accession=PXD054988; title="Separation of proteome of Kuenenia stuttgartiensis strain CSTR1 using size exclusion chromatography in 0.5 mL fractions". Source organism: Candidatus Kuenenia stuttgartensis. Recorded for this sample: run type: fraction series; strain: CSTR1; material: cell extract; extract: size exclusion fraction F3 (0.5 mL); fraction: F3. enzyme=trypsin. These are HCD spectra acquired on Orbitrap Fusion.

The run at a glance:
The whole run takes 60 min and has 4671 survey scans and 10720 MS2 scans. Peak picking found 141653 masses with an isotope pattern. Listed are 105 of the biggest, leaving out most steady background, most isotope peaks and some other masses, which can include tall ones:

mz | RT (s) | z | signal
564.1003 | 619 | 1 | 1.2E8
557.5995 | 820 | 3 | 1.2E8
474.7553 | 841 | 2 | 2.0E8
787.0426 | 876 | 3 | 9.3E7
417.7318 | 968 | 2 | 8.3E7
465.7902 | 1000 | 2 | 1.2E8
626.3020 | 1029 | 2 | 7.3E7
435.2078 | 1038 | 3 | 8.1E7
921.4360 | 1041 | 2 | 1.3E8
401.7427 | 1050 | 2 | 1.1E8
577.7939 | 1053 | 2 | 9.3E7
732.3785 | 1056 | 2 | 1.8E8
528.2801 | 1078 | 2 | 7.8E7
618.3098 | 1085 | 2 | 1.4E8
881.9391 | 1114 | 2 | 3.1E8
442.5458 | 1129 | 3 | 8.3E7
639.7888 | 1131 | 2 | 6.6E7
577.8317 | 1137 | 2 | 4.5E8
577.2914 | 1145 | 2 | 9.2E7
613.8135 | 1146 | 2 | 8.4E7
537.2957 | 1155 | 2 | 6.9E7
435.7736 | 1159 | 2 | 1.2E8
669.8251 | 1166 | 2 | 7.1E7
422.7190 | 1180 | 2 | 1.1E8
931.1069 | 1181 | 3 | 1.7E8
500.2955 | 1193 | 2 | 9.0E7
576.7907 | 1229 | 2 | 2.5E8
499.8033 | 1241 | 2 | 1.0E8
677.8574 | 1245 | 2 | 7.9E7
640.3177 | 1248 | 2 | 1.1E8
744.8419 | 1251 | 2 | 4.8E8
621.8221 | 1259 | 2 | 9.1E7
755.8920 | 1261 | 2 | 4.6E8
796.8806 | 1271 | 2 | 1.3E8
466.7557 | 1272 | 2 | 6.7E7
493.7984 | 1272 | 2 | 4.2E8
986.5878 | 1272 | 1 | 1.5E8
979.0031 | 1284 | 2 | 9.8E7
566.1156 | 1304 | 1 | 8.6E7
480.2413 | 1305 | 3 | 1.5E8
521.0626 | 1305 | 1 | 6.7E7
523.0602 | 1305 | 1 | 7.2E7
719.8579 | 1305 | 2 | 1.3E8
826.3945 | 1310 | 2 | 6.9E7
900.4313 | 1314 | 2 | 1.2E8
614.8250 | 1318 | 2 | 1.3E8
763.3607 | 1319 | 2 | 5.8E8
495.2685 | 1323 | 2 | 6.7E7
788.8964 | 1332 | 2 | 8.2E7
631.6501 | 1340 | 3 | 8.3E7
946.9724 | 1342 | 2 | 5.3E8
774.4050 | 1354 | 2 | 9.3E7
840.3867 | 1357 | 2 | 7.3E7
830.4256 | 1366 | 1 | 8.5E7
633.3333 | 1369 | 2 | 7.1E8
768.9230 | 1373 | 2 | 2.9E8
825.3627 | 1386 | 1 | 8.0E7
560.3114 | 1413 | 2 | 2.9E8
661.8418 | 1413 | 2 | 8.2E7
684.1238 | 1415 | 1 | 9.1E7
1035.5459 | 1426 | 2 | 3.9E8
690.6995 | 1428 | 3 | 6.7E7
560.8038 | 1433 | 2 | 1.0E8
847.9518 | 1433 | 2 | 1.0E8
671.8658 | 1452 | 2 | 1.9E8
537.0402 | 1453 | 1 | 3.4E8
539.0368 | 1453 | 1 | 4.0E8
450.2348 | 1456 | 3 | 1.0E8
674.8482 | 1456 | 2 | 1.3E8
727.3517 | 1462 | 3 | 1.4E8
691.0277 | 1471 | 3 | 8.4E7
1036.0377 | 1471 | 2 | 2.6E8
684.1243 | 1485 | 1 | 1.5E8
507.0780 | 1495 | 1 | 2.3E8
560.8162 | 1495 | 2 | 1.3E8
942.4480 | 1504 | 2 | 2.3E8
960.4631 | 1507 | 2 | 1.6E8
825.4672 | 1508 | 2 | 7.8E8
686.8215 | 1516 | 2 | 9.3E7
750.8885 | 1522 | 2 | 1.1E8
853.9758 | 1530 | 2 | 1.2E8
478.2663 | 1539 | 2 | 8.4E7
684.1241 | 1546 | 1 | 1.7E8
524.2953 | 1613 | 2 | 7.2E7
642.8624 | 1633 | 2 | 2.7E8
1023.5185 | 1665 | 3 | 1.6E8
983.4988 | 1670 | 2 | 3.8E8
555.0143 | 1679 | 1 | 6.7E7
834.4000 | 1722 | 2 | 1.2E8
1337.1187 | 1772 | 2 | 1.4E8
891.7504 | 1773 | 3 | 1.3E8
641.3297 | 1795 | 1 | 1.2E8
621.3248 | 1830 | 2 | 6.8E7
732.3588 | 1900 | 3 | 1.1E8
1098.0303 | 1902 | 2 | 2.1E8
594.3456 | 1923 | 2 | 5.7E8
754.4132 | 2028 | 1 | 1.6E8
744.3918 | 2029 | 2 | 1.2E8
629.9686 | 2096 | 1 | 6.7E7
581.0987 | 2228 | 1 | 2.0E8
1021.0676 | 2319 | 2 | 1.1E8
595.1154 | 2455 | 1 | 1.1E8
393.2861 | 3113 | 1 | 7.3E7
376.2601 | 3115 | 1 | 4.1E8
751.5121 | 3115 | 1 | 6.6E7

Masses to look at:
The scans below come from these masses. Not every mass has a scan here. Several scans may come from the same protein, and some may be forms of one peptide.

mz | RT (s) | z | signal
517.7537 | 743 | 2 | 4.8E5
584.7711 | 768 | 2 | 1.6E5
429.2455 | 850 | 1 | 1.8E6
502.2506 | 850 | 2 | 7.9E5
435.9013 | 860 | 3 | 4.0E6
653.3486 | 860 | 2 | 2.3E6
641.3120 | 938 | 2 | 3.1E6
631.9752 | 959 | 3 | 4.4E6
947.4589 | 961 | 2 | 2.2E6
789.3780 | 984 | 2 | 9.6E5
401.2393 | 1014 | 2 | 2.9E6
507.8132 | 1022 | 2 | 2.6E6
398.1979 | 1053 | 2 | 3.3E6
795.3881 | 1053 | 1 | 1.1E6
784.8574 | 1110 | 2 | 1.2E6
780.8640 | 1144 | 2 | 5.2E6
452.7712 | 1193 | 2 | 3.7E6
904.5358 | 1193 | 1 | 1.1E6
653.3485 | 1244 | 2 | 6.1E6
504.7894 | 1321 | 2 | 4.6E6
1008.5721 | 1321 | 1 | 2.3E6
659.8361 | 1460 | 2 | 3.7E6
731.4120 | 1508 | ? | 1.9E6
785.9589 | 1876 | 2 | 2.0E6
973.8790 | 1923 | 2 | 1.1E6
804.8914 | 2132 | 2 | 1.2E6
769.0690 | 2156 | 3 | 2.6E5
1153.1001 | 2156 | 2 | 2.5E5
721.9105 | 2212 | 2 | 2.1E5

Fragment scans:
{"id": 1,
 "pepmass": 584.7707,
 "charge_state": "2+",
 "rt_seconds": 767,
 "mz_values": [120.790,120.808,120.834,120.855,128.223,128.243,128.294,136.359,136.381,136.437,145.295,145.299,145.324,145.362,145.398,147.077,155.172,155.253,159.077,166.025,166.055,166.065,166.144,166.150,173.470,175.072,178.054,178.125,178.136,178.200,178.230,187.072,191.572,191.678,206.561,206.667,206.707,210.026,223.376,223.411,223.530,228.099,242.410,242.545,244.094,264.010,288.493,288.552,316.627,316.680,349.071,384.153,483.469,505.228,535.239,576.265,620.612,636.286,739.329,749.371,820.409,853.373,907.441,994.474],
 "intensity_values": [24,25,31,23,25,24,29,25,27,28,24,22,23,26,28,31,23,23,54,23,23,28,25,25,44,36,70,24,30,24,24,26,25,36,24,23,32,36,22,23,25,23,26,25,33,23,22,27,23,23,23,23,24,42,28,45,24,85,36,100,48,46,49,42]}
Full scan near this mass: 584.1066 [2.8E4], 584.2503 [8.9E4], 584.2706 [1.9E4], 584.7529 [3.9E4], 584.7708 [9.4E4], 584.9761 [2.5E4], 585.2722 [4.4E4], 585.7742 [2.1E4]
Rank 1: SSSSALTDESGK (prob. 99%)
Protein: Exported protein (KsCSTR_20780, Q1Q2W2, Kuenenia stuttgartiensis)
Fragment matches: a2 at 147.08; b2 at 175.07; b3-18 at 244.09; y5 at 535.24; prec-17^2 at 576.27; y6 at 636.29; y7 at 749.37; y8 at 820.41; y9 at 907.44; y10 at 994.47

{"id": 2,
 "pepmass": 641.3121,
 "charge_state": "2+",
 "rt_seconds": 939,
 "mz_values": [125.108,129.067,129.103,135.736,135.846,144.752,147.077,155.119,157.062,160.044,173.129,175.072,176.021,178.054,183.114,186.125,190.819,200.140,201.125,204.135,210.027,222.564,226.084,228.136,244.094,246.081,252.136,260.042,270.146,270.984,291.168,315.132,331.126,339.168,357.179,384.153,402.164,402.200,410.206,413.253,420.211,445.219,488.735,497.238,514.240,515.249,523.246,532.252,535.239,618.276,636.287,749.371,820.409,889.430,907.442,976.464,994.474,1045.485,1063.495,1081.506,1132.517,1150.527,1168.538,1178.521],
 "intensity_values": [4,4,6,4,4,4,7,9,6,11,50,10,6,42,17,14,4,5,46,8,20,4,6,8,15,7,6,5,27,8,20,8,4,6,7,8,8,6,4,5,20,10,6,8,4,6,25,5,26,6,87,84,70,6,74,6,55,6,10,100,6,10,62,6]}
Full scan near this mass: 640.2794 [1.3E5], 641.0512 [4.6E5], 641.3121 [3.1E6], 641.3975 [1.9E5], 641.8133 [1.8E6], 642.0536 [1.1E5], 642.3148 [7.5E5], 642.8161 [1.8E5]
Against scan 1, this peptide measures about 113.08 Da heavier. Recurring here: that scan's y5, y6, y7, y8, y9 and y10.
Rank 1: LSSSSALTDESGK (prob. 99%)
Protein: Exported protein (KsCSTR_20780, Q1Q2W2, Kuenenia stuttgartiensis)
Fragment matches: y1-18 at 129.10; int SS-28 at 147.08; int SS-18 at 157.06; a2 at 173.13; int SS at 175.07; b2-18 at 183.11; y2-18 at 186.13; b2 at 201.13; y2 at 204.14; b3-18 at 270.15; y3 at 291.17; b4-18 at 357.18; y4-18 at 402.20; y4 at 420.21; y9-18^2 at 445.22; y10-18^2 at 488.74; b6-18 at 515.25; y11-18^2 at 532.25; y5 at 535.24; y6-18 at 618.28; y6 at 636.29; y7 at 749.37; y8 at 820.41; y9-18 at 889.43; y9 at 907.44; y10-18 at 976.46; y10 at 994.47; y11-18 at 1063.50; y11 at 1081.51; y12-18 at 1150.53; y12 at 1168.54

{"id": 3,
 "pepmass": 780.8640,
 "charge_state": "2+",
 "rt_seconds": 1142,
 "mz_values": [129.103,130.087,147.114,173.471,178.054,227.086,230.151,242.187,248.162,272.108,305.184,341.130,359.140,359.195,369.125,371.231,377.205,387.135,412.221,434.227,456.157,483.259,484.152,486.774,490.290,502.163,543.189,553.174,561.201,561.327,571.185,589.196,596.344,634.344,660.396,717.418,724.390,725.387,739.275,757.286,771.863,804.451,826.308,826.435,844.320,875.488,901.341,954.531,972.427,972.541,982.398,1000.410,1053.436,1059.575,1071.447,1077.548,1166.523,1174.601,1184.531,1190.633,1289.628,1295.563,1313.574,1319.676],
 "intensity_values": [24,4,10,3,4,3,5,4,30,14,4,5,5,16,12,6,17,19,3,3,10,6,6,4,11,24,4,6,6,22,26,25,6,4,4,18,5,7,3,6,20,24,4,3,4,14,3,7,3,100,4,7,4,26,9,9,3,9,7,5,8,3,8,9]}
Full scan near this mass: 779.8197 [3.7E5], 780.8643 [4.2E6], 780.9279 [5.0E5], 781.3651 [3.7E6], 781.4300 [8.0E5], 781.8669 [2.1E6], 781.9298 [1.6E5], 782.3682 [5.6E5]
Rank 1: C[Pyro-carbamidomethyl]KDDSPASGVAIETK (prob. 75%)
Protein: Exported protein (KsCSTR_20780, Q1Q2W2, Kuenenia stuttgartiensis), if the peptide is right
Fragment matches: y1-18 at 129.10; y1-17 at 130.09; y1 at 147.11; y2-18 at 230.15; y2 at 248.16; b2 at 272.11; a3 at 359.14; y3-18 at 359.20; b3-18 at 369.13; y3 at 377.21; b3 at 387.14; int PASGV at 412.22; int PASGVA at 483.26; b4-18 at 484.15; y10^2 at 486.77; y4 at 490.29; b4 at 502.16; a5 at 561.20; y5 at 561.33; b5-18 at 571.19; b5 at 589.20; y6 at 660.40; y7 at 717.42; b7-18 at 739.28; b7 at 757.29; prec-18^2 at 771.86; y8 at 804.45; b8-18 at 826.31; b8 at 844.32; y9 at 875.49; b9 at 901.34; y10-18 at 954.53; y10 at 972.54; b10-18 at 982.40; b10 at 1000.41; b11-18 at 1053.44; y11 at 1059.58; b11 at 1071.45; b12-18 at 1166.52; y12 at 1174.60; b12 at 1184.53; y13 at 1289.63; b13-18 at 1295.56; b13 at 1313.57

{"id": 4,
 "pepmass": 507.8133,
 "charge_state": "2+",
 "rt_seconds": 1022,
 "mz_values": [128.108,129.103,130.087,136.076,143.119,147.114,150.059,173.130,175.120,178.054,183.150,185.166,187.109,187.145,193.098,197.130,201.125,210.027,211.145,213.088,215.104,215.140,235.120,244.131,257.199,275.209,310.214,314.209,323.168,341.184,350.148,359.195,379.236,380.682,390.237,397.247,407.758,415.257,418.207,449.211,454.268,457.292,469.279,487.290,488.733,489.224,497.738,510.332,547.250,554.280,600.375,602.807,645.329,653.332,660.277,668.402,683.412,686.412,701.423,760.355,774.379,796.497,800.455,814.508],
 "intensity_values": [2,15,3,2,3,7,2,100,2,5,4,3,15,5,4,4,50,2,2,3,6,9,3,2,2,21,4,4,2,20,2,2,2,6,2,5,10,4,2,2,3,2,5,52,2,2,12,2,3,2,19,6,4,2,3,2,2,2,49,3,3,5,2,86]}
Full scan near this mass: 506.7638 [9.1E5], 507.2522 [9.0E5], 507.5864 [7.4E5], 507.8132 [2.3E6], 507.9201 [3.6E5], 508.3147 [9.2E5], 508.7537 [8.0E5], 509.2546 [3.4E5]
Rank 1: TVITLPDKK (prob. 99%)
Protein: Exported protein (KsCSTR_20780, Q1Q2W2, Kuenenia stuttgartiensis)
Fragment matches: y1-18 at 129.10; y1-17 at 130.09; y1 at 147.11; a2 at 173.13; int LP-28 at 183.15; int IT-28 at 187.15; int IT-18 at 197.13; b2 at 201.13; int LP at 211.15; int PD at 213.09; int IT at 215.14; int DK at 244.13; y2-18 at 257.20; y2 at 275.21; b3 at 314.21; int PDK at 341.18; y3 at 390.24; b4-18 at 397.25; y7^2 at 407.76; b4 at 415.26; int LPDK at 454.27; y8^2 at 457.29; y4-18 at 469.28; y4 at 487.29; b5-18 at 510.33; y5 at 600.38; y6-18 at 683.41; y6 at 701.42; y7-18 at 796.50; y7 at 814.51

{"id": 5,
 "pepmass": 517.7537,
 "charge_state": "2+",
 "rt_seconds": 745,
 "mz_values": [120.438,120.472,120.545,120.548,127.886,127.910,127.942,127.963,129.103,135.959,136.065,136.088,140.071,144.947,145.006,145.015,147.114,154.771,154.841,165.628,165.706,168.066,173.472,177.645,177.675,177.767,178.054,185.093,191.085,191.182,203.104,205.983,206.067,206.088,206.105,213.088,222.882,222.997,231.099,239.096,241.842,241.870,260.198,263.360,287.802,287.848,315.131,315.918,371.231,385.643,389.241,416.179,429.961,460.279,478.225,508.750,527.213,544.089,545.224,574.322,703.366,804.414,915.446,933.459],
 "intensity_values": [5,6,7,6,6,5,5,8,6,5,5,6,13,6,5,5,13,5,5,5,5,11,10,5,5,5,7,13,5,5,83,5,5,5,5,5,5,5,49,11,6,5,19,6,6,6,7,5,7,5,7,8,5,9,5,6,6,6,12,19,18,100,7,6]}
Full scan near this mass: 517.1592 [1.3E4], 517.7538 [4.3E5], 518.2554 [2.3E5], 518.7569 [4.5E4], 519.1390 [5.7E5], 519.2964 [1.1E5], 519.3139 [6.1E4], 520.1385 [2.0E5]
Rank 1: TETENAEIK (prob. 99%)
Protein: Exported protein (KsCSTR_20780, Q1Q2W2, Kuenenia stuttgartiensis)
Fragment matches: y1-18 at 129.10; y1 at 147.11; a2 at 203.10; b2-18 at 213.09; b2 at 231.10; y2 at 260.20; int ENA at 315.13; y3-18 at 371.23; y3 at 389.24; int TENA at 416.18; y4 at 460.28; prec-18^2 at 508.75; y5 at 574.32; y6 at 703.37; y7 at 804.41; y8-18 at 915.45; y8 at 933.46

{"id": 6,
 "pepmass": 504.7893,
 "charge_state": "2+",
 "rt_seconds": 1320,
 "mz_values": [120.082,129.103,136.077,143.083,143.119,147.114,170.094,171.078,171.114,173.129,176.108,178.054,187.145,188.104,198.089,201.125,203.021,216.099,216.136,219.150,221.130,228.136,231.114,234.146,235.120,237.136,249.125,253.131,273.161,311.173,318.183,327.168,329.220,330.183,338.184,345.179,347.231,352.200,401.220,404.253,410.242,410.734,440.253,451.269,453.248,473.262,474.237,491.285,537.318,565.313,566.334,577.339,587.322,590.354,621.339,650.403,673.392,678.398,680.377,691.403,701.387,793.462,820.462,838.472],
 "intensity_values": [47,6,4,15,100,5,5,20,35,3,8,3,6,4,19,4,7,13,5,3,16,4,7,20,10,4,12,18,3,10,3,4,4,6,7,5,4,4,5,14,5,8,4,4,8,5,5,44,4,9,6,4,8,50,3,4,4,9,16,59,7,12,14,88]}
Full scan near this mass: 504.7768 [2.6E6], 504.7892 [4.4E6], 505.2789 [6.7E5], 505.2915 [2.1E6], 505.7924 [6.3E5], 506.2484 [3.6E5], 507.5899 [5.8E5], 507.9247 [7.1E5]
Rank 1: AVFTVSGISK (prob. 99%)
Protein: Exported protein (KsCSTR_20780, Q1Q2W2, Kuenenia stuttgartiensis)
Fragment matches: immonium F at 120.08; y1-18 at 129.10; a2 at 143.12; y1 at 147.11; b2 at 171.11; int TV-28 at 173.13; int TV at 201.13; y2-18 at 216.14; int FT-28 at 221.13; int FT-18 at 231.11; y2 at 234.15; int FT at 249.13; b3 at 318.18; y3-18 at 329.22; int TVSG at 345.18; y3 at 347.23; b4-18 at 401.22; y4 at 404.25; y8-18^2 at 410.73; y5 at 491.29; b6-18 at 587.32; y6 at 590.35; y7-18 at 673.39; y7 at 691.40; y8-18 at 820.46; y8 at 838.47

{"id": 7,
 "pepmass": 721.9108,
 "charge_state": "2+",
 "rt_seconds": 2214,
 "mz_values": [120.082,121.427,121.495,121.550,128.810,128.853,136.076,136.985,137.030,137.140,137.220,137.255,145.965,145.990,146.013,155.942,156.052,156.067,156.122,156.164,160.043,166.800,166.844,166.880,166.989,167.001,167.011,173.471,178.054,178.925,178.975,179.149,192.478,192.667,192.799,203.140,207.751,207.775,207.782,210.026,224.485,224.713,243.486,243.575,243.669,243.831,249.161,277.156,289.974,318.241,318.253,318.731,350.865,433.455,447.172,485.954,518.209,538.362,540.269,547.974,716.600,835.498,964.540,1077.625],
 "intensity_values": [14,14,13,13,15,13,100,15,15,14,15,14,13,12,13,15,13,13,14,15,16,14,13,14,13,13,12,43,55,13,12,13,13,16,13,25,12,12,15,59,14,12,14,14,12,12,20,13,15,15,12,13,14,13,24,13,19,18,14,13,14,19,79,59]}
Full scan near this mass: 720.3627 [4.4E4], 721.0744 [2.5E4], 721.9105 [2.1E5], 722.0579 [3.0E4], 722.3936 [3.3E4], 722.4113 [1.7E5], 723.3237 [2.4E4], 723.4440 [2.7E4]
Rank 1: IPLLTPAEEIYLA (prob. 70%)
Protein: Uncharacterized protein (rpoD_2, A0A2C9CJN8, Kuenenia stuttgartiensis), if the peptide is right
Fragment matches: immonium Y at 136.08; y2 at 203.14; b5 at 538.36; int PAEEI at 540.27; b8 at 835.50; b9 at 964.54; b10 at 1077.63

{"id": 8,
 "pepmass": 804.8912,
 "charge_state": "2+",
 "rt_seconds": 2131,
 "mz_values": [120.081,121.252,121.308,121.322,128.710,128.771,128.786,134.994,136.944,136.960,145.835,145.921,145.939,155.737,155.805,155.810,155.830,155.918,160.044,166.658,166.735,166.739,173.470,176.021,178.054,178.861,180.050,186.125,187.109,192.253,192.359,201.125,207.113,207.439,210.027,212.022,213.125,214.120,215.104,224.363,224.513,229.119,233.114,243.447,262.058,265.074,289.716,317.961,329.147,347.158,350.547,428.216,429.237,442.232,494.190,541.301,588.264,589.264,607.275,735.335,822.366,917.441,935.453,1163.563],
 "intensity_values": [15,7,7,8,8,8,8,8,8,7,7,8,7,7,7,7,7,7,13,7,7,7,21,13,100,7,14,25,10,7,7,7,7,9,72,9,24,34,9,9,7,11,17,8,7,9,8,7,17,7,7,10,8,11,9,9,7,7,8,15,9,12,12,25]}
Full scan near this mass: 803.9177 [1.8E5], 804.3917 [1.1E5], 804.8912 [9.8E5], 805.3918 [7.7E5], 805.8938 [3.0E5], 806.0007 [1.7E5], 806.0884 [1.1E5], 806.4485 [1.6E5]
Rank 1: FSSGDLQSILDVNVD (prob. 99%)
Protein: Exported protein (KsCSTR_20780, Q1Q2W2, Kuenenia stuttgartiensis)
Fragment matches: immonium F at 120.08; a2 at 207.11; y2-18 at 215.10; y2 at 233.11; y3-18 at 329.15; y3 at 347.16; y4-18 at 428.22; int SILD at 429.24; int LDVN at 442.23; b5 at 494.19; b6-18 at 589.26; b6 at 607.28; b7 at 735.34; b8 at 822.37; b9-18 at 917.44; b9 at 935.45; b11 at 1163.56

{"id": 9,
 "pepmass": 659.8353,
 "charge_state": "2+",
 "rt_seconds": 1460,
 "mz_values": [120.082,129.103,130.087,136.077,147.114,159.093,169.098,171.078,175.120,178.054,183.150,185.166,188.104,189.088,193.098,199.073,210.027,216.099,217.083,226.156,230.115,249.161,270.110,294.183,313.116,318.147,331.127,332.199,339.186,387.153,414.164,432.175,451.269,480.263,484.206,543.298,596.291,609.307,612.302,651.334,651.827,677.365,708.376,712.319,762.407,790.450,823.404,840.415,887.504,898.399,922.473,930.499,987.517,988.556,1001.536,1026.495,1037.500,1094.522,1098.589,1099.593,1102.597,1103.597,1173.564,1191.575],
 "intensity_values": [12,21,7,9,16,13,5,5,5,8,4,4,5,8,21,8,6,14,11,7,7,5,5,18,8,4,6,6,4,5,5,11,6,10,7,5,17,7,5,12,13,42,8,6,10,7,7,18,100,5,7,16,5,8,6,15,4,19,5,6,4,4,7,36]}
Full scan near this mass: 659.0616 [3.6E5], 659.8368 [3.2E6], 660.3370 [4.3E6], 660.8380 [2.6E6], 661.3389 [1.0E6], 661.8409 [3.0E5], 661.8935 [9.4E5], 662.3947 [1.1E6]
Rank 1: DTNTPLPEIYR (prob. 99%)
Protein: Uncharacterized protein (rpoD_2, A0A2C9CJN8, Kuenenia stuttgartiensis)
Fragment matches: immonium Y at 136.08; y1 at 175.12; a2 at 189.09; b2-18 at 199.07; b2 at 217.08; b3-18 at 313.12; b3 at 331.13; y5^2 at 339.19; b4-18 at 414.16; b4 at 432.18; y3 at 451.27; y5 at 677.37; y6 at 790.45; y7 at 887.50; y8 at 988.56; y9 at 1102.60; y9 M+1 at 1103.60
Likely also present: KPGDVDVEWFK [z=2] - y1 at 147.11; b2 at 226.16; y2 at 294.18; y3 at 480.26; y4 at 609.31; b6 at 612.30; y5 at 708.38; y6 at 823.40; b8 at 840.42; y7 at 922.47; b9 at 1026.50; y8 at 1037.50; y9 at 1094.52; b10 at 1173.56; y10 at 1191.58

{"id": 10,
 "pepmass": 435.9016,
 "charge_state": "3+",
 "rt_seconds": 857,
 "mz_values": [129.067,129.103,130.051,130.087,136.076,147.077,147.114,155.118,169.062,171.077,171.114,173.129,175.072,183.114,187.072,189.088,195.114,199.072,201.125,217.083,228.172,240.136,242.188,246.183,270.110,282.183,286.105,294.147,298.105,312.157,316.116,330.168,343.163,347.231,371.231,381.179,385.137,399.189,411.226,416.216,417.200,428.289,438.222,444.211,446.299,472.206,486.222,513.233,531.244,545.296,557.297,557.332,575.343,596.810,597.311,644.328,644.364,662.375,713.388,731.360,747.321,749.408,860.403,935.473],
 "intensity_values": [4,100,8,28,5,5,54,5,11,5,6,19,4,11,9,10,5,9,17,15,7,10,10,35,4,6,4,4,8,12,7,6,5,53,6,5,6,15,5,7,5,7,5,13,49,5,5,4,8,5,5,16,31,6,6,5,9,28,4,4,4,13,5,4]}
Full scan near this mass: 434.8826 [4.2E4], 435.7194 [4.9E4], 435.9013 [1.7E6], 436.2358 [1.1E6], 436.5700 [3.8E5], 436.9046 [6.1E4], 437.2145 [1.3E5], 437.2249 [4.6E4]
Rank 1: LKEGESSEVTVK (prob. 99%)
Protein: Exported protein (KsCSTR_20780, Q1Q2W2, Kuenenia stuttgartiensis)
Fragment matches: y1-18 at 129.10; y1-17 at 130.09; int SS-28 at 147.08; y1 at 147.11; int EG-18 at 169.06; int VT-28 at 173.13; int SS at 175.07; int VT-18 at 183.11; int EG at 187.07; int ES-28 at 189.09; int ES-18 at 199.07; int VT at 201.13; int ES at 217.08; y2-18 at 228.17; b2 at 242.19; y2 at 246.18; int EGE-18 at 298.11; int EVT-18 at 312.16; int EGE at 316.12; int EVT at 330.17; y3 at 347.23; b3 at 371.23; b4-17 at 411.23; int SEVT at 417.20; y4-18 at 428.29; int KEGE at 444.21; y4 at 446.30; b5 at 557.30; y5-18 at 557.33; y5 at 575.34; y11^2 at 596.81; y11^2 M+1 at 597.31; b6 at 644.33; y6-18 at 644.36; y6 at 662.38; b7 at 731.36; y7 at 749.41; b8 at 860.40; y9 at 935.47

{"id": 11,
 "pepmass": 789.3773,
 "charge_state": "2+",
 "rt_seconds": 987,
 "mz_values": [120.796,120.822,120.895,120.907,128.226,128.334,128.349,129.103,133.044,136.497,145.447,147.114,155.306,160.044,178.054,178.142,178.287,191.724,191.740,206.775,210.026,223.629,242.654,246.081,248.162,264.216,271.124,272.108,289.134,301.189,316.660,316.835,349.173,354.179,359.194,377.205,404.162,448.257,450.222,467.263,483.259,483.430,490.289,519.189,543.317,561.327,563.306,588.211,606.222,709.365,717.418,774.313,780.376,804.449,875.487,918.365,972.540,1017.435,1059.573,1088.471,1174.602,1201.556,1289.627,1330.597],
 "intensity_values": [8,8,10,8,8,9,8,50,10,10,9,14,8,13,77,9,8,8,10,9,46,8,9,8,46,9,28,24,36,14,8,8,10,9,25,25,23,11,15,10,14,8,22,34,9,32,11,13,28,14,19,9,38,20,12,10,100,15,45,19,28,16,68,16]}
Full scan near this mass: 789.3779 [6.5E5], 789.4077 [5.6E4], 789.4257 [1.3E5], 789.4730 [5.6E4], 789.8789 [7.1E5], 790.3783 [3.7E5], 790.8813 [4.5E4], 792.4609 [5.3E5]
Rank 1: C[Carbamidomethyl]KDDSPASGVAIETK (prob. 99%)
Protein: Exported protein (KsCSTR_20780, Q1Q2W2, Kuenenia stuttgartiensis)
Fragment matches: y1-18 at 129.10; a1 at 133.04; y1 at 147.11; y2 at 248.16; b2-18 at 271.12; b2-17 at 272.11; b2 at 289.13; y3-18 at 359.19; y3 at 377.21; b3 at 404.16; int PASGVA at 483.26; y4 at 490.29; b4 at 519.19; y5-18 at 543.32; y5 at 561.33; b5-18 at 588.21; b5 at 606.22; y14^2 at 709.37; y7 at 717.42; b7 at 774.31; prec-18^2 at 780.38; y8 at 804.45; y9 at 875.49; b9 at 918.37; y10 at 972.54; b10 at 1017.44; y11 at 1059.57; b11 at 1088.47; y12 at 1174.60; b12 at 1201.56; y13 at 1289.63; b13 at 1330.60

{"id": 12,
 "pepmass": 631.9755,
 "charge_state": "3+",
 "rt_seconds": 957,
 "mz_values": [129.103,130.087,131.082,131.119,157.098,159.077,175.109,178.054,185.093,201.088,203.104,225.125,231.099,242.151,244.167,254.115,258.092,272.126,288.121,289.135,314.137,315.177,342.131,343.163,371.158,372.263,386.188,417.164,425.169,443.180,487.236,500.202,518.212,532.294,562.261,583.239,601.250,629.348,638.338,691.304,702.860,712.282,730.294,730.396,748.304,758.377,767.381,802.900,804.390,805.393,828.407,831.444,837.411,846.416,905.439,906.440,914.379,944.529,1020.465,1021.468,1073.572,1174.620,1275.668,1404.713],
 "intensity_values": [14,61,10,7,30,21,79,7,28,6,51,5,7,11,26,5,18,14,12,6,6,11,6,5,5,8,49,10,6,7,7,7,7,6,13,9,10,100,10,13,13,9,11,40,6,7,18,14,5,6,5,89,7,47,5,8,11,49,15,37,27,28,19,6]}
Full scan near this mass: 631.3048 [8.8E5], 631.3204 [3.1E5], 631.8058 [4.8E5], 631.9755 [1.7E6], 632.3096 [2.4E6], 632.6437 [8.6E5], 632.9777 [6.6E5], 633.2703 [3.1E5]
Rank 1: TTSAEETTEITTPC[Carbamidomethyl]KPK (prob. 99%)
Protein: Exported protein (KsCSTR_20780, Q1Q2W2, Kuenenia stuttgartiensis)
Fragment matches: y1-18 at 129.10; y1-17 at 130.09; int SA-28 at 131.08; int SA at 159.08; a2 at 175.11; b2-18 at 185.09; int AE at 201.09; b2 at 203.10; int ET at 231.10; y2 at 244.17; int PC[Carbamidomethyl] at 258.09; b3-18 at 272.13; int SAE at 288.12; int C[Carbamidomethyl]K at 289.14; y5^2 at 315.18; b4-18 at 343.16; y3 at 372.26; int PC[Carbamidomethyl]K at 386.19; int SAEE at 417.16; int TPC[Carbamidomethyl]K at 487.24; y4 at 532.29; b6-18 at 601.25; y5 at 629.35; y11^2 at 638.34; y12^2 at 702.86; y6 at 730.40; y13-18^2 at 758.38; y13^2 at 767.38; y14^2 at 802.90; y7 at 831.44; y15-18^2 at 837.41; y15^2 at 846.42; y8 at 944.53; y9 at 1073.57; y10 at 1174.62; y11 at 1275.67; y12 at 1404.71

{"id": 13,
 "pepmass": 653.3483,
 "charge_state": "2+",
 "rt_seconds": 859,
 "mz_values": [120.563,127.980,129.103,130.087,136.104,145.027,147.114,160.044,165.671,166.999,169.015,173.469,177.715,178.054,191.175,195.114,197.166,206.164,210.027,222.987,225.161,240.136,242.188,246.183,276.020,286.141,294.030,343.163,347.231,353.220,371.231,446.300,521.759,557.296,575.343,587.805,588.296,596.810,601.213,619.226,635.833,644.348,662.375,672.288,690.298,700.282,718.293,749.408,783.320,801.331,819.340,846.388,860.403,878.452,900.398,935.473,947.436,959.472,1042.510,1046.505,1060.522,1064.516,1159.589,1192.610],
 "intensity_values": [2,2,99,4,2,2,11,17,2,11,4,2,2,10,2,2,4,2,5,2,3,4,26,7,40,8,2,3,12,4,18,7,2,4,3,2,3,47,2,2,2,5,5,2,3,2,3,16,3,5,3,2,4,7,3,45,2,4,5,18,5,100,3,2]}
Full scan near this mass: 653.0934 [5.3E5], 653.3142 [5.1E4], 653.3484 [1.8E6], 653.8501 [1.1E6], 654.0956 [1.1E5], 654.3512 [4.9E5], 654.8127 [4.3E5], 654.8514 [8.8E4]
The same neutral mass as scan 10, in a different charge state and at about the same time. The peaks in common include that scan's y2, y3, y4, y5, y6, y7, y9 and y11^2.
Rank 1: LKEGESSEVTVK (prob. 99%)
Protein: Exported protein (KsCSTR_20780, Q1Q2W2, Kuenenia stuttgartiensis)
Fragment matches: y1-18 at 129.10; y1-17 at 130.09; y1 at 147.11; b2-17 at 225.16; b2 at 242.19; y2 at 246.18; y3 at 347.23; b3-18 at 353.22; b3 at 371.23; y4 at 446.30; b10-18^2 at 521.76; b5 at 557.30; y5 at 575.34; y11-18^2 at 587.81; y11-17^2 at 588.30; y11^2 at 596.81; prec-18^2 at 644.35; y6 at 662.38; y7 at 749.41; b8 at 860.40; y8 at 878.45; y9 at 935.47; b9 at 959.47; b10-18 at 1042.51; y10-18 at 1046.51; b10 at 1060.52; y10 at 1064.52; b11 at 1159.59; y11 at 1192.61

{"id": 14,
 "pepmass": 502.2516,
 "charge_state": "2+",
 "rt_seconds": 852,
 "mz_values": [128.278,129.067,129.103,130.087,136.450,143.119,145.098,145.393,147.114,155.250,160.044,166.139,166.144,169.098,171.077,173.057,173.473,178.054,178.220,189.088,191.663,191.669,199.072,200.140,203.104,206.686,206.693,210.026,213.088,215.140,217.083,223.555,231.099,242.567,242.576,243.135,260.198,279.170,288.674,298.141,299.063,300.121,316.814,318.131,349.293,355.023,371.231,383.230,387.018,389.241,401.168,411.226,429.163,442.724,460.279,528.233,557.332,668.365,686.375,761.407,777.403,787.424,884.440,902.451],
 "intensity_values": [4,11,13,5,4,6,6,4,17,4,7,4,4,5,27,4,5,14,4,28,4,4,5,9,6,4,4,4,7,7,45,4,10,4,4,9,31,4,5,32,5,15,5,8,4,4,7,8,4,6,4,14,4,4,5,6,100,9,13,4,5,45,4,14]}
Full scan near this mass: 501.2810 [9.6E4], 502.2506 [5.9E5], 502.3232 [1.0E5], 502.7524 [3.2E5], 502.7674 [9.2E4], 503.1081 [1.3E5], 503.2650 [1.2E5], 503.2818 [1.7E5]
Rank 1: TDTEPAEIK (prob. 99%)
Protein: Exported protein (KsCSTR_20780, Q1Q2W2, Kuenenia stuttgartiensis)
Fragment matches: y1-18 at 129.10; y1-17 at 130.09; y1 at 147.11; int PA at 169.10; a2 at 189.09; b2-18 at 199.07; int TE-28 at 203.10; int TE-18 at 213.09; int EI-28 at 215.14; b2 at 217.08; int TE at 231.10; int EI at 243.14; y2 at 260.20; y5^2 at 279.17; int EPA at 298.14; b3-18 at 300.12; b3 at 318.13; y3-18 at 371.23; y3 at 389.24; int PAEI at 411.23; b4-18 at 429.16; y8-18^2 at 442.72; y4 at 460.28; y5 at 557.33; y6-18 at 668.37; y6 at 686.38; y7 at 787.42; y8-18 at 884.44; y8 at 902.45

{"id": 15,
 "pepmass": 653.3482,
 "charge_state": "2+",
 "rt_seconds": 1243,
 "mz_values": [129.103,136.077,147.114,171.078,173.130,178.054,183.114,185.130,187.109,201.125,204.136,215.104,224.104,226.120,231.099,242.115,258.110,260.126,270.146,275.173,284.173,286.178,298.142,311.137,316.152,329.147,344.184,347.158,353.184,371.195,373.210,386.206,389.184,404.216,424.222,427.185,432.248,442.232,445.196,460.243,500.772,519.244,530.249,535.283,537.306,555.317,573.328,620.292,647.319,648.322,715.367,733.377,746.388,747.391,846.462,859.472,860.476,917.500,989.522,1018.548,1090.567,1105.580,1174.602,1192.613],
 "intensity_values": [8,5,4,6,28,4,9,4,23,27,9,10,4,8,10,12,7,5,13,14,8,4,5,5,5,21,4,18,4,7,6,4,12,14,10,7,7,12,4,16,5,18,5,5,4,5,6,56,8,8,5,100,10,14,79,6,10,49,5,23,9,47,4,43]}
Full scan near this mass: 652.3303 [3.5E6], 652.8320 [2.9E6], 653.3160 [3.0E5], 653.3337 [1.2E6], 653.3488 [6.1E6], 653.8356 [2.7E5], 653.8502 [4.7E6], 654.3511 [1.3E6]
Rank 1: ISSTAILTDEAGK (prob. 99%)
Protein: Exported protein (KsCSTR_20780, Q1Q2W2, Kuenenia stuttgartiensis)
Fragment matches: y1-18 at 129.10; y1 at 147.11; a2 at 173.13; b2-18 at 183.11; int AI at 185.13; y2-17 at 187.11; b2 at 201.13; y2 at 204.14; int STA-18 at 242.12; int EAG at 258.11; int STA at 260.13; b3-18 at 270.15; y3 at 275.17; int TAI at 286.18; int SSTA at 347.16; b4-18 at 371.20; int STAI at 373.21; y4-18 at 386.21; y4 at 404.22; a5 at 432.25; b5-18 at 442.23; b5 at 460.24; y10-18^2 at 500.77; y5 at 519.24; b6-18 at 555.32; b6 at 573.33; y6 at 620.29; y7-18 at 715.37; y7 at 733.38; y8 at 846.46; y9 at 917.50; y10 at 1018.55; y11 at 1105.58; y12-18 at 1174.60; y12 at 1192.61

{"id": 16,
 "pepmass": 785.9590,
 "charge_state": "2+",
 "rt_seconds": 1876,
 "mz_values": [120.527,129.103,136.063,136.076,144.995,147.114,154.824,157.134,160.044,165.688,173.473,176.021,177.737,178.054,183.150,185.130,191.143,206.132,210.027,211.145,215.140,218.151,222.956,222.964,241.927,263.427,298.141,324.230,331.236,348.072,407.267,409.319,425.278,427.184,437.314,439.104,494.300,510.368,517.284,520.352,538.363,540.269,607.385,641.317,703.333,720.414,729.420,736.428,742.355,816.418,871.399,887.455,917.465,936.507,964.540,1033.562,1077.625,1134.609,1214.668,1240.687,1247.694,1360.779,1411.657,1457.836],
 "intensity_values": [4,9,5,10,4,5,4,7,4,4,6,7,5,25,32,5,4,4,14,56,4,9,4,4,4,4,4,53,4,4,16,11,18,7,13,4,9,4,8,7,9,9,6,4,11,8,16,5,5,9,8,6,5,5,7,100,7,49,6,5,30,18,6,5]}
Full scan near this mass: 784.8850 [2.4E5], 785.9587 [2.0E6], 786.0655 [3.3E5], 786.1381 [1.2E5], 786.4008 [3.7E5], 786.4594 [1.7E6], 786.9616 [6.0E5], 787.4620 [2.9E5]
Rank 1: IPLLTPAEEIYLAK (prob. 99%)
Protein: Uncharacterized protein (rpoD_2, A0A2C9CJN8, Kuenenia stuttgartiensis)
Fragment matches: y1-18 at 129.10; immonium Y at 136.08; y1 at 147.11; int LA-28 at 157.13; a2 at 183.15; int LA at 185.13; b2 at 211.15; int LT at 215.14; y2 at 218.15; int PAE at 298.14; b3 at 324.23; y3 at 331.24; a4 at 409.32; int PLLT at 425.28; int PAEE at 427.18; b4 at 437.31; y4 at 494.30; a5 at 510.37; y9^2 at 517.28; b5-18 at 520.35; b5 at 538.36; int PAEEI at 540.27; y5 at 607.39; int PAEEIY at 703.33; y13-18^2 at 720.41; y13^2 at 729.42; y6 at 736.43; y8 at 936.51; b9 at 964.54; y9 at 1033.56; b10 at 1077.63; y10 at 1134.61; b11 at 1240.69; y11 at 1247.69; y12 at 1360.78; y13 at 1457.84

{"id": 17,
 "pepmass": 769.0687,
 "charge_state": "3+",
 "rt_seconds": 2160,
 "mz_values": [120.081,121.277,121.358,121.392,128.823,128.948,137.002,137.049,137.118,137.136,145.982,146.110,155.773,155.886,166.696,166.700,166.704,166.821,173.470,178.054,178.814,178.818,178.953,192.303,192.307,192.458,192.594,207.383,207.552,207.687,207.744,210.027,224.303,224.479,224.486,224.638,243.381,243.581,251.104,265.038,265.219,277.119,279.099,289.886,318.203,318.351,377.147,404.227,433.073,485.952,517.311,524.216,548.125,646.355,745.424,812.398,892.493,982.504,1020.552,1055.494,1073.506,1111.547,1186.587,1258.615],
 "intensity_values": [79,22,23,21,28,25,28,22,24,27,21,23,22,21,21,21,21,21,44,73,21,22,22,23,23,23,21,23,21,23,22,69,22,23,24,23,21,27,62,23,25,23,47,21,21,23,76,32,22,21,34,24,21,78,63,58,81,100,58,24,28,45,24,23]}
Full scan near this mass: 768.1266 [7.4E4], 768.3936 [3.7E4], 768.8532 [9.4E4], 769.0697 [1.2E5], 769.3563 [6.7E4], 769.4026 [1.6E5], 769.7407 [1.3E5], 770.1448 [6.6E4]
Rank 1: LLEGVESESELVQFVELSAAR (prob. 90%)
Protein: Uncharacterized protein (rpoD_2, A0A2C9CJN8, Kuenenia stuttgartiensis)
Fragment matches: immonium F at 120.08; y4 at 404.23; y5 at 517.31; y6 at 646.36; y7 at 745.42; y8 at 892.49; y9 at 1020.55; b10-18 at 1055.49; b10 at 1073.51; b11 at 1186.59

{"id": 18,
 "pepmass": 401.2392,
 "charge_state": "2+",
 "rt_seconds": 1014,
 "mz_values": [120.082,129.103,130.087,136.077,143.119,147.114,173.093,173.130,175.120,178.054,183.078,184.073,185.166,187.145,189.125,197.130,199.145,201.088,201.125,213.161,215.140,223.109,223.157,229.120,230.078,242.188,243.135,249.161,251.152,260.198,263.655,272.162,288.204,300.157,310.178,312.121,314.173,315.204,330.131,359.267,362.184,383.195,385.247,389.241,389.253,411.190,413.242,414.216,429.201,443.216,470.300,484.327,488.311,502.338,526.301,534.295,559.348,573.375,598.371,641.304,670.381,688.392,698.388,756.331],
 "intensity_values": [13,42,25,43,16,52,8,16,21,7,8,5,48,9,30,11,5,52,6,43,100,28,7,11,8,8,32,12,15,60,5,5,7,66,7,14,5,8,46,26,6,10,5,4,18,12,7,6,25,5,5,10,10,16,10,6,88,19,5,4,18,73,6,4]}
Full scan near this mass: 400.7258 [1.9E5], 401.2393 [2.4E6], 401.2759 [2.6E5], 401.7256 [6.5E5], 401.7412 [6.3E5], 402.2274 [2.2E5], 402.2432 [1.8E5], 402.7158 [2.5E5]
Rank 1: LEAEVIK (prob. 50%); LEAEVLK (prob. 50%)
Protein: Exported protein (KsCSTR_20780, Q1Q2W2, Kuenenia stuttgartiensis)
Fragment matches (first sequence): y1-18 at 129.10; y1-17 at 130.09; y1 at 147.11; a2 at 215.14; y2-18 at 242.19; b2 at 243.14; y2 at 260.20; int AEV at 300.16; int EAE-18 at 312.12; b3 at 314.17; int EAE at 330.13; y3 at 359.27; int AEVI at 413.24; int EAEV at 429.20; b4 at 443.22; y4-18 at 470.30; y4 at 488.31; y5 at 559.35; y6-18 at 670.38; y6 at 688.39

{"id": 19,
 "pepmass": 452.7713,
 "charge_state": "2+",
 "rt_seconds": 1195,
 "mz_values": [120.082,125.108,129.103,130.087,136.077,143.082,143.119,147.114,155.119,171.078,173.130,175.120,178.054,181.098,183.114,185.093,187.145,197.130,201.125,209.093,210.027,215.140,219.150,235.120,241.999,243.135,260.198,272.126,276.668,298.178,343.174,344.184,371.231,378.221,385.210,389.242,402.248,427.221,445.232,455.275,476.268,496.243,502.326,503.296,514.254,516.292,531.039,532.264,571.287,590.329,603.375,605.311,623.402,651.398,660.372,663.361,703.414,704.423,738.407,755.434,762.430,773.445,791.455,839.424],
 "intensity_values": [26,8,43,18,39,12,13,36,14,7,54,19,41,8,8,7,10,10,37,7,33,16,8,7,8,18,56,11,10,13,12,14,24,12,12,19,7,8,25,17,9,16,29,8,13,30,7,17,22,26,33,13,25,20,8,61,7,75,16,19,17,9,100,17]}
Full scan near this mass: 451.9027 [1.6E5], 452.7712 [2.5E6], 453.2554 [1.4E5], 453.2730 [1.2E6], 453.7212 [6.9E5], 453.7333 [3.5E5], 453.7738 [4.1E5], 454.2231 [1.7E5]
Rank 1: LSTTLEIK (prob. 99%)
Protein: Exported protein (KsCSTR_20780, Q1Q2W2, Kuenenia stuttgartiensis)
Fragment matches: y1-18 at 129.10; y1-17 at 130.09; y1 at 147.11; a2 at 173.13; b2-18 at 183.11; b2 at 201.13; y2 at 260.20; int TLE at 344.18; y3-18 at 371.23; b4-18 at 385.21; y3 at 389.24; int TTLE at 445.23; y4 at 502.33; y5 at 603.38; y6 at 704.42; y7-18 at 773.45; y7 at 791.46

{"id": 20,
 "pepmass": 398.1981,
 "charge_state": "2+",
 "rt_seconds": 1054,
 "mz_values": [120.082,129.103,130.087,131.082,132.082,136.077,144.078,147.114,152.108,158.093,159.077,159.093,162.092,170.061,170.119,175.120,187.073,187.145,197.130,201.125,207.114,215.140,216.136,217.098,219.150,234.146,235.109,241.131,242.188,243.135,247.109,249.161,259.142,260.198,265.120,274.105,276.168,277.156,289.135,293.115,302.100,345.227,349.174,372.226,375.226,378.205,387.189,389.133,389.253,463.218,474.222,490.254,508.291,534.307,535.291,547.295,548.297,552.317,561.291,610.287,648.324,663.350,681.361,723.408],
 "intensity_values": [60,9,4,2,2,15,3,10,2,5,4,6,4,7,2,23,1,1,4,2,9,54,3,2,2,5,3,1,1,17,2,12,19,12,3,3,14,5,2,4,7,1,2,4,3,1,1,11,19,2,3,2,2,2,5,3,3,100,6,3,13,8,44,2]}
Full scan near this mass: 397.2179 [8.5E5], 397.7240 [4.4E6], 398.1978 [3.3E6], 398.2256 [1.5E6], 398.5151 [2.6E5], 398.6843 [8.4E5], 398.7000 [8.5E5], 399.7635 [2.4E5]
Rank 1: FSADDIK (prob. 99%)
Protein: Exported protein (KsCSTR_20780, Q1Q2W2, Kuenenia stuttgartiensis)
Fragment matches: immonium F at 120.08; y1-18 at 129.10; y1-17 at 130.09; y1 at 147.11; a2 at 207.11; b2-18 at 217.10; b2 at 235.11; y2-18 at 242.19; y2 at 260.20; int SAD at 274.11; int ADD at 302.10; y3 at 375.23; int SADD at 389.13; y4 at 490.25; y5 at 561.29; y6 at 648.32

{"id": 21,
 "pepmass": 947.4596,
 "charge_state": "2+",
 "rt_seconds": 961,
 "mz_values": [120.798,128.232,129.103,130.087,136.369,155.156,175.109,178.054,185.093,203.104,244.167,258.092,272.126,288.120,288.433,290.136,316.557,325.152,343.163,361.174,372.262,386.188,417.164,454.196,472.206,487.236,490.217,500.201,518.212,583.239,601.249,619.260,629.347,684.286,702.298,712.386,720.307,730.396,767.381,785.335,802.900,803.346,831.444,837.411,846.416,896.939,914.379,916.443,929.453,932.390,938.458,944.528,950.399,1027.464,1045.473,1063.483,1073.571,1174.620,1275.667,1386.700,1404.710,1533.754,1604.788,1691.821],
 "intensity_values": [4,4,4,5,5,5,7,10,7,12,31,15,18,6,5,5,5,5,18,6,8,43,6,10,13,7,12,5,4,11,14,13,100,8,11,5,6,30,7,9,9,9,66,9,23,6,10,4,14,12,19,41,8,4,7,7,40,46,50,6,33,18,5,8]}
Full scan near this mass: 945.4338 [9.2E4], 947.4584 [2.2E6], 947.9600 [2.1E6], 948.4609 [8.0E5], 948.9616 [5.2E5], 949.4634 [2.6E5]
The same neutral mass as scan 12, at another charge and at about the same time. The peaks in common include that scan's y8, y9, y10, y11, y12, y13^2, y14^2 and y15^2.
Rank 1: TTSAEETTEITTPC[Carbamidomethyl]KPK (prob. 99%)
Protein: Exported protein (KsCSTR_20780, Q1Q2W2, Kuenenia stuttgartiensis)
Fragment matches: y1-18 at 129.10; y1-17 at 130.09; a2 at 175.11; b2-18 at 185.09; b2 at 203.10; y2 at 244.17; int PC[Carbamidomethyl] at 258.09; b3-18 at 272.13; int SAE at 288.12; b3 at 290.14; b4-18 at 343.16; b4 at 361.17; y3 at 372.26; int PC[Carbamidomethyl]K at 386.19; int SAEE at 417.16; b5-18 at 472.21; int TPC[Carbamidomethyl]K at 487.24; b5 at 490.22; b6-18 at 601.25; b6 at 619.26; y5 at 629.35; b7-18 at 702.30; y6-18 at 712.39; b7 at 720.31; y6 at 730.40; y13^2 at 767.38; y14^2 at 802.90; b8-18 at 803.35; y7 at 831.44; y15-18^2 at 837.41; y15^2 at 846.42; y16^2 at 896.94; b9-18 at 932.39; prec-18^2 at 938.46; y8 at 944.53; b9 at 950.40; b10-18 at 1045.47; b10 at 1063.48; y9 at 1073.57; y10 at 1174.62; y11 at 1275.67; y12-18 at 1386.70; y12 at 1404.71; y13 at 1533.75; y14 at 1604.79; y15 at 1691.82

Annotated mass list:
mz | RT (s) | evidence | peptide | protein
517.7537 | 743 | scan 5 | TETENAEIK | Exported protein (Q1Q2W2)
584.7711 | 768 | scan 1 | SSSSALTDESGK | Exported protein (Q1Q2W2)
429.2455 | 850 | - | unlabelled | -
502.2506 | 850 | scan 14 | TDTEPAEIK | Exported protein (Q1Q2W2)
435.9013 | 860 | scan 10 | LKEGESSEVTVK | Exported protein (Q1Q2W2)
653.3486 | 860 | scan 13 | LKEGESSEVTVK | Exported protein (Q1Q2W2)
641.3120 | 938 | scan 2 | LSSSSALTDESGK | Exported protein (Q1Q2W2)
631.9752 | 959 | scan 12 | TTSAEETTEITTPC[Carbamidomethyl]KPK | Exported protein (Q1Q2W2)
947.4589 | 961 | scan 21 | TTSAEETTEITTPC[Carbamidomethyl]KPK | Exported protein (Q1Q2W2)
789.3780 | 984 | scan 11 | C[Carbamidomethyl]KDDSPASGVAIETK | Exported protein (Q1Q2W2)
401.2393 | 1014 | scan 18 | LEAEVIK (I or L uncertain) | Exported protein (Q1Q2W2)
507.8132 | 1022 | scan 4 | TVITLPDKK | Exported protein (Q1Q2W2)
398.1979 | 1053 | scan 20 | FSADDIK | Exported protein (Q1Q2W2)
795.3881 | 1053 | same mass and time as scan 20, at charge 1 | FSADDIK | Exported protein (Q1Q2W2)
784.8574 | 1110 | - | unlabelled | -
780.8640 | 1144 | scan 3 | C[Pyro-carbamidomethyl]KDDSPASGVAIETK (uncertain) | Exported protein (Q1Q2W2), if the peptide is right
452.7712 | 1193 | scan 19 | LSTTLEIK | Exported protein (Q1Q2W2)
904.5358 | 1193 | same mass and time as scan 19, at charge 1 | LSTTLEIK | Exported protein (Q1Q2W2)
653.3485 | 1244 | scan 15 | ISSTAILTDEAGK | Exported protein (Q1Q2W2)
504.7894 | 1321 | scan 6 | AVFTVSGISK | Exported protein (Q1Q2W2)
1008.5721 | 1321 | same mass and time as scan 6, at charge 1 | AVFTVSGISK | Exported protein (Q1Q2W2)
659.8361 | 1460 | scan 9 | DTNTPLPEIYR | Uncharacterized protein (A0A2C9CJN8)
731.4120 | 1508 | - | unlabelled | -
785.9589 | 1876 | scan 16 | IPLLTPAEEIYLAK | Uncharacterized protein (A0A2C9CJN8)
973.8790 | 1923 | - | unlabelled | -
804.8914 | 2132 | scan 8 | FSSGDLQSILDVNVD | Exported protein (Q1Q2W2)
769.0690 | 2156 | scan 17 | LLEGVESESELVQFVELSAAR | Uncharacterized protein (A0A2C9CJN8)
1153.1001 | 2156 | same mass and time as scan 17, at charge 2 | LLEGVESESELVQFVELSAAR | Uncharacterized protein (A0A2C9CJN8)
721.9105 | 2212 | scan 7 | IPLLTPAEEIYLA (uncertain) | Uncharacterized protein (A0A2C9CJN8), if the peptide is right

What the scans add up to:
- Scans 1, 2, 4, 5, 6, 8, 10, 11, 12, 13, 14, 15, 18, 19, 20 and 21: 14 peptides of Exported protein (KsCSTR_20780, Q1Q2W2, Kuenenia stuttgartiensis). These scans cover residues 65-79, 112-120, 126-133, 192-214, 224-230, 300-325, 353-359, 389-397, 431-442, 469-481 and 502-516 of its 516 residues. Scan 3 may belong here too.
- Scans 9, 16 and 17: 3 peptides of Uncharacterized protein (rpoD_2, A0A2C9CJN8, Kuenenia stuttgartiensis). These scans cover residues 51-64, 90-110 and 361-371 of its 491 residues. Scan 7 may belong here too.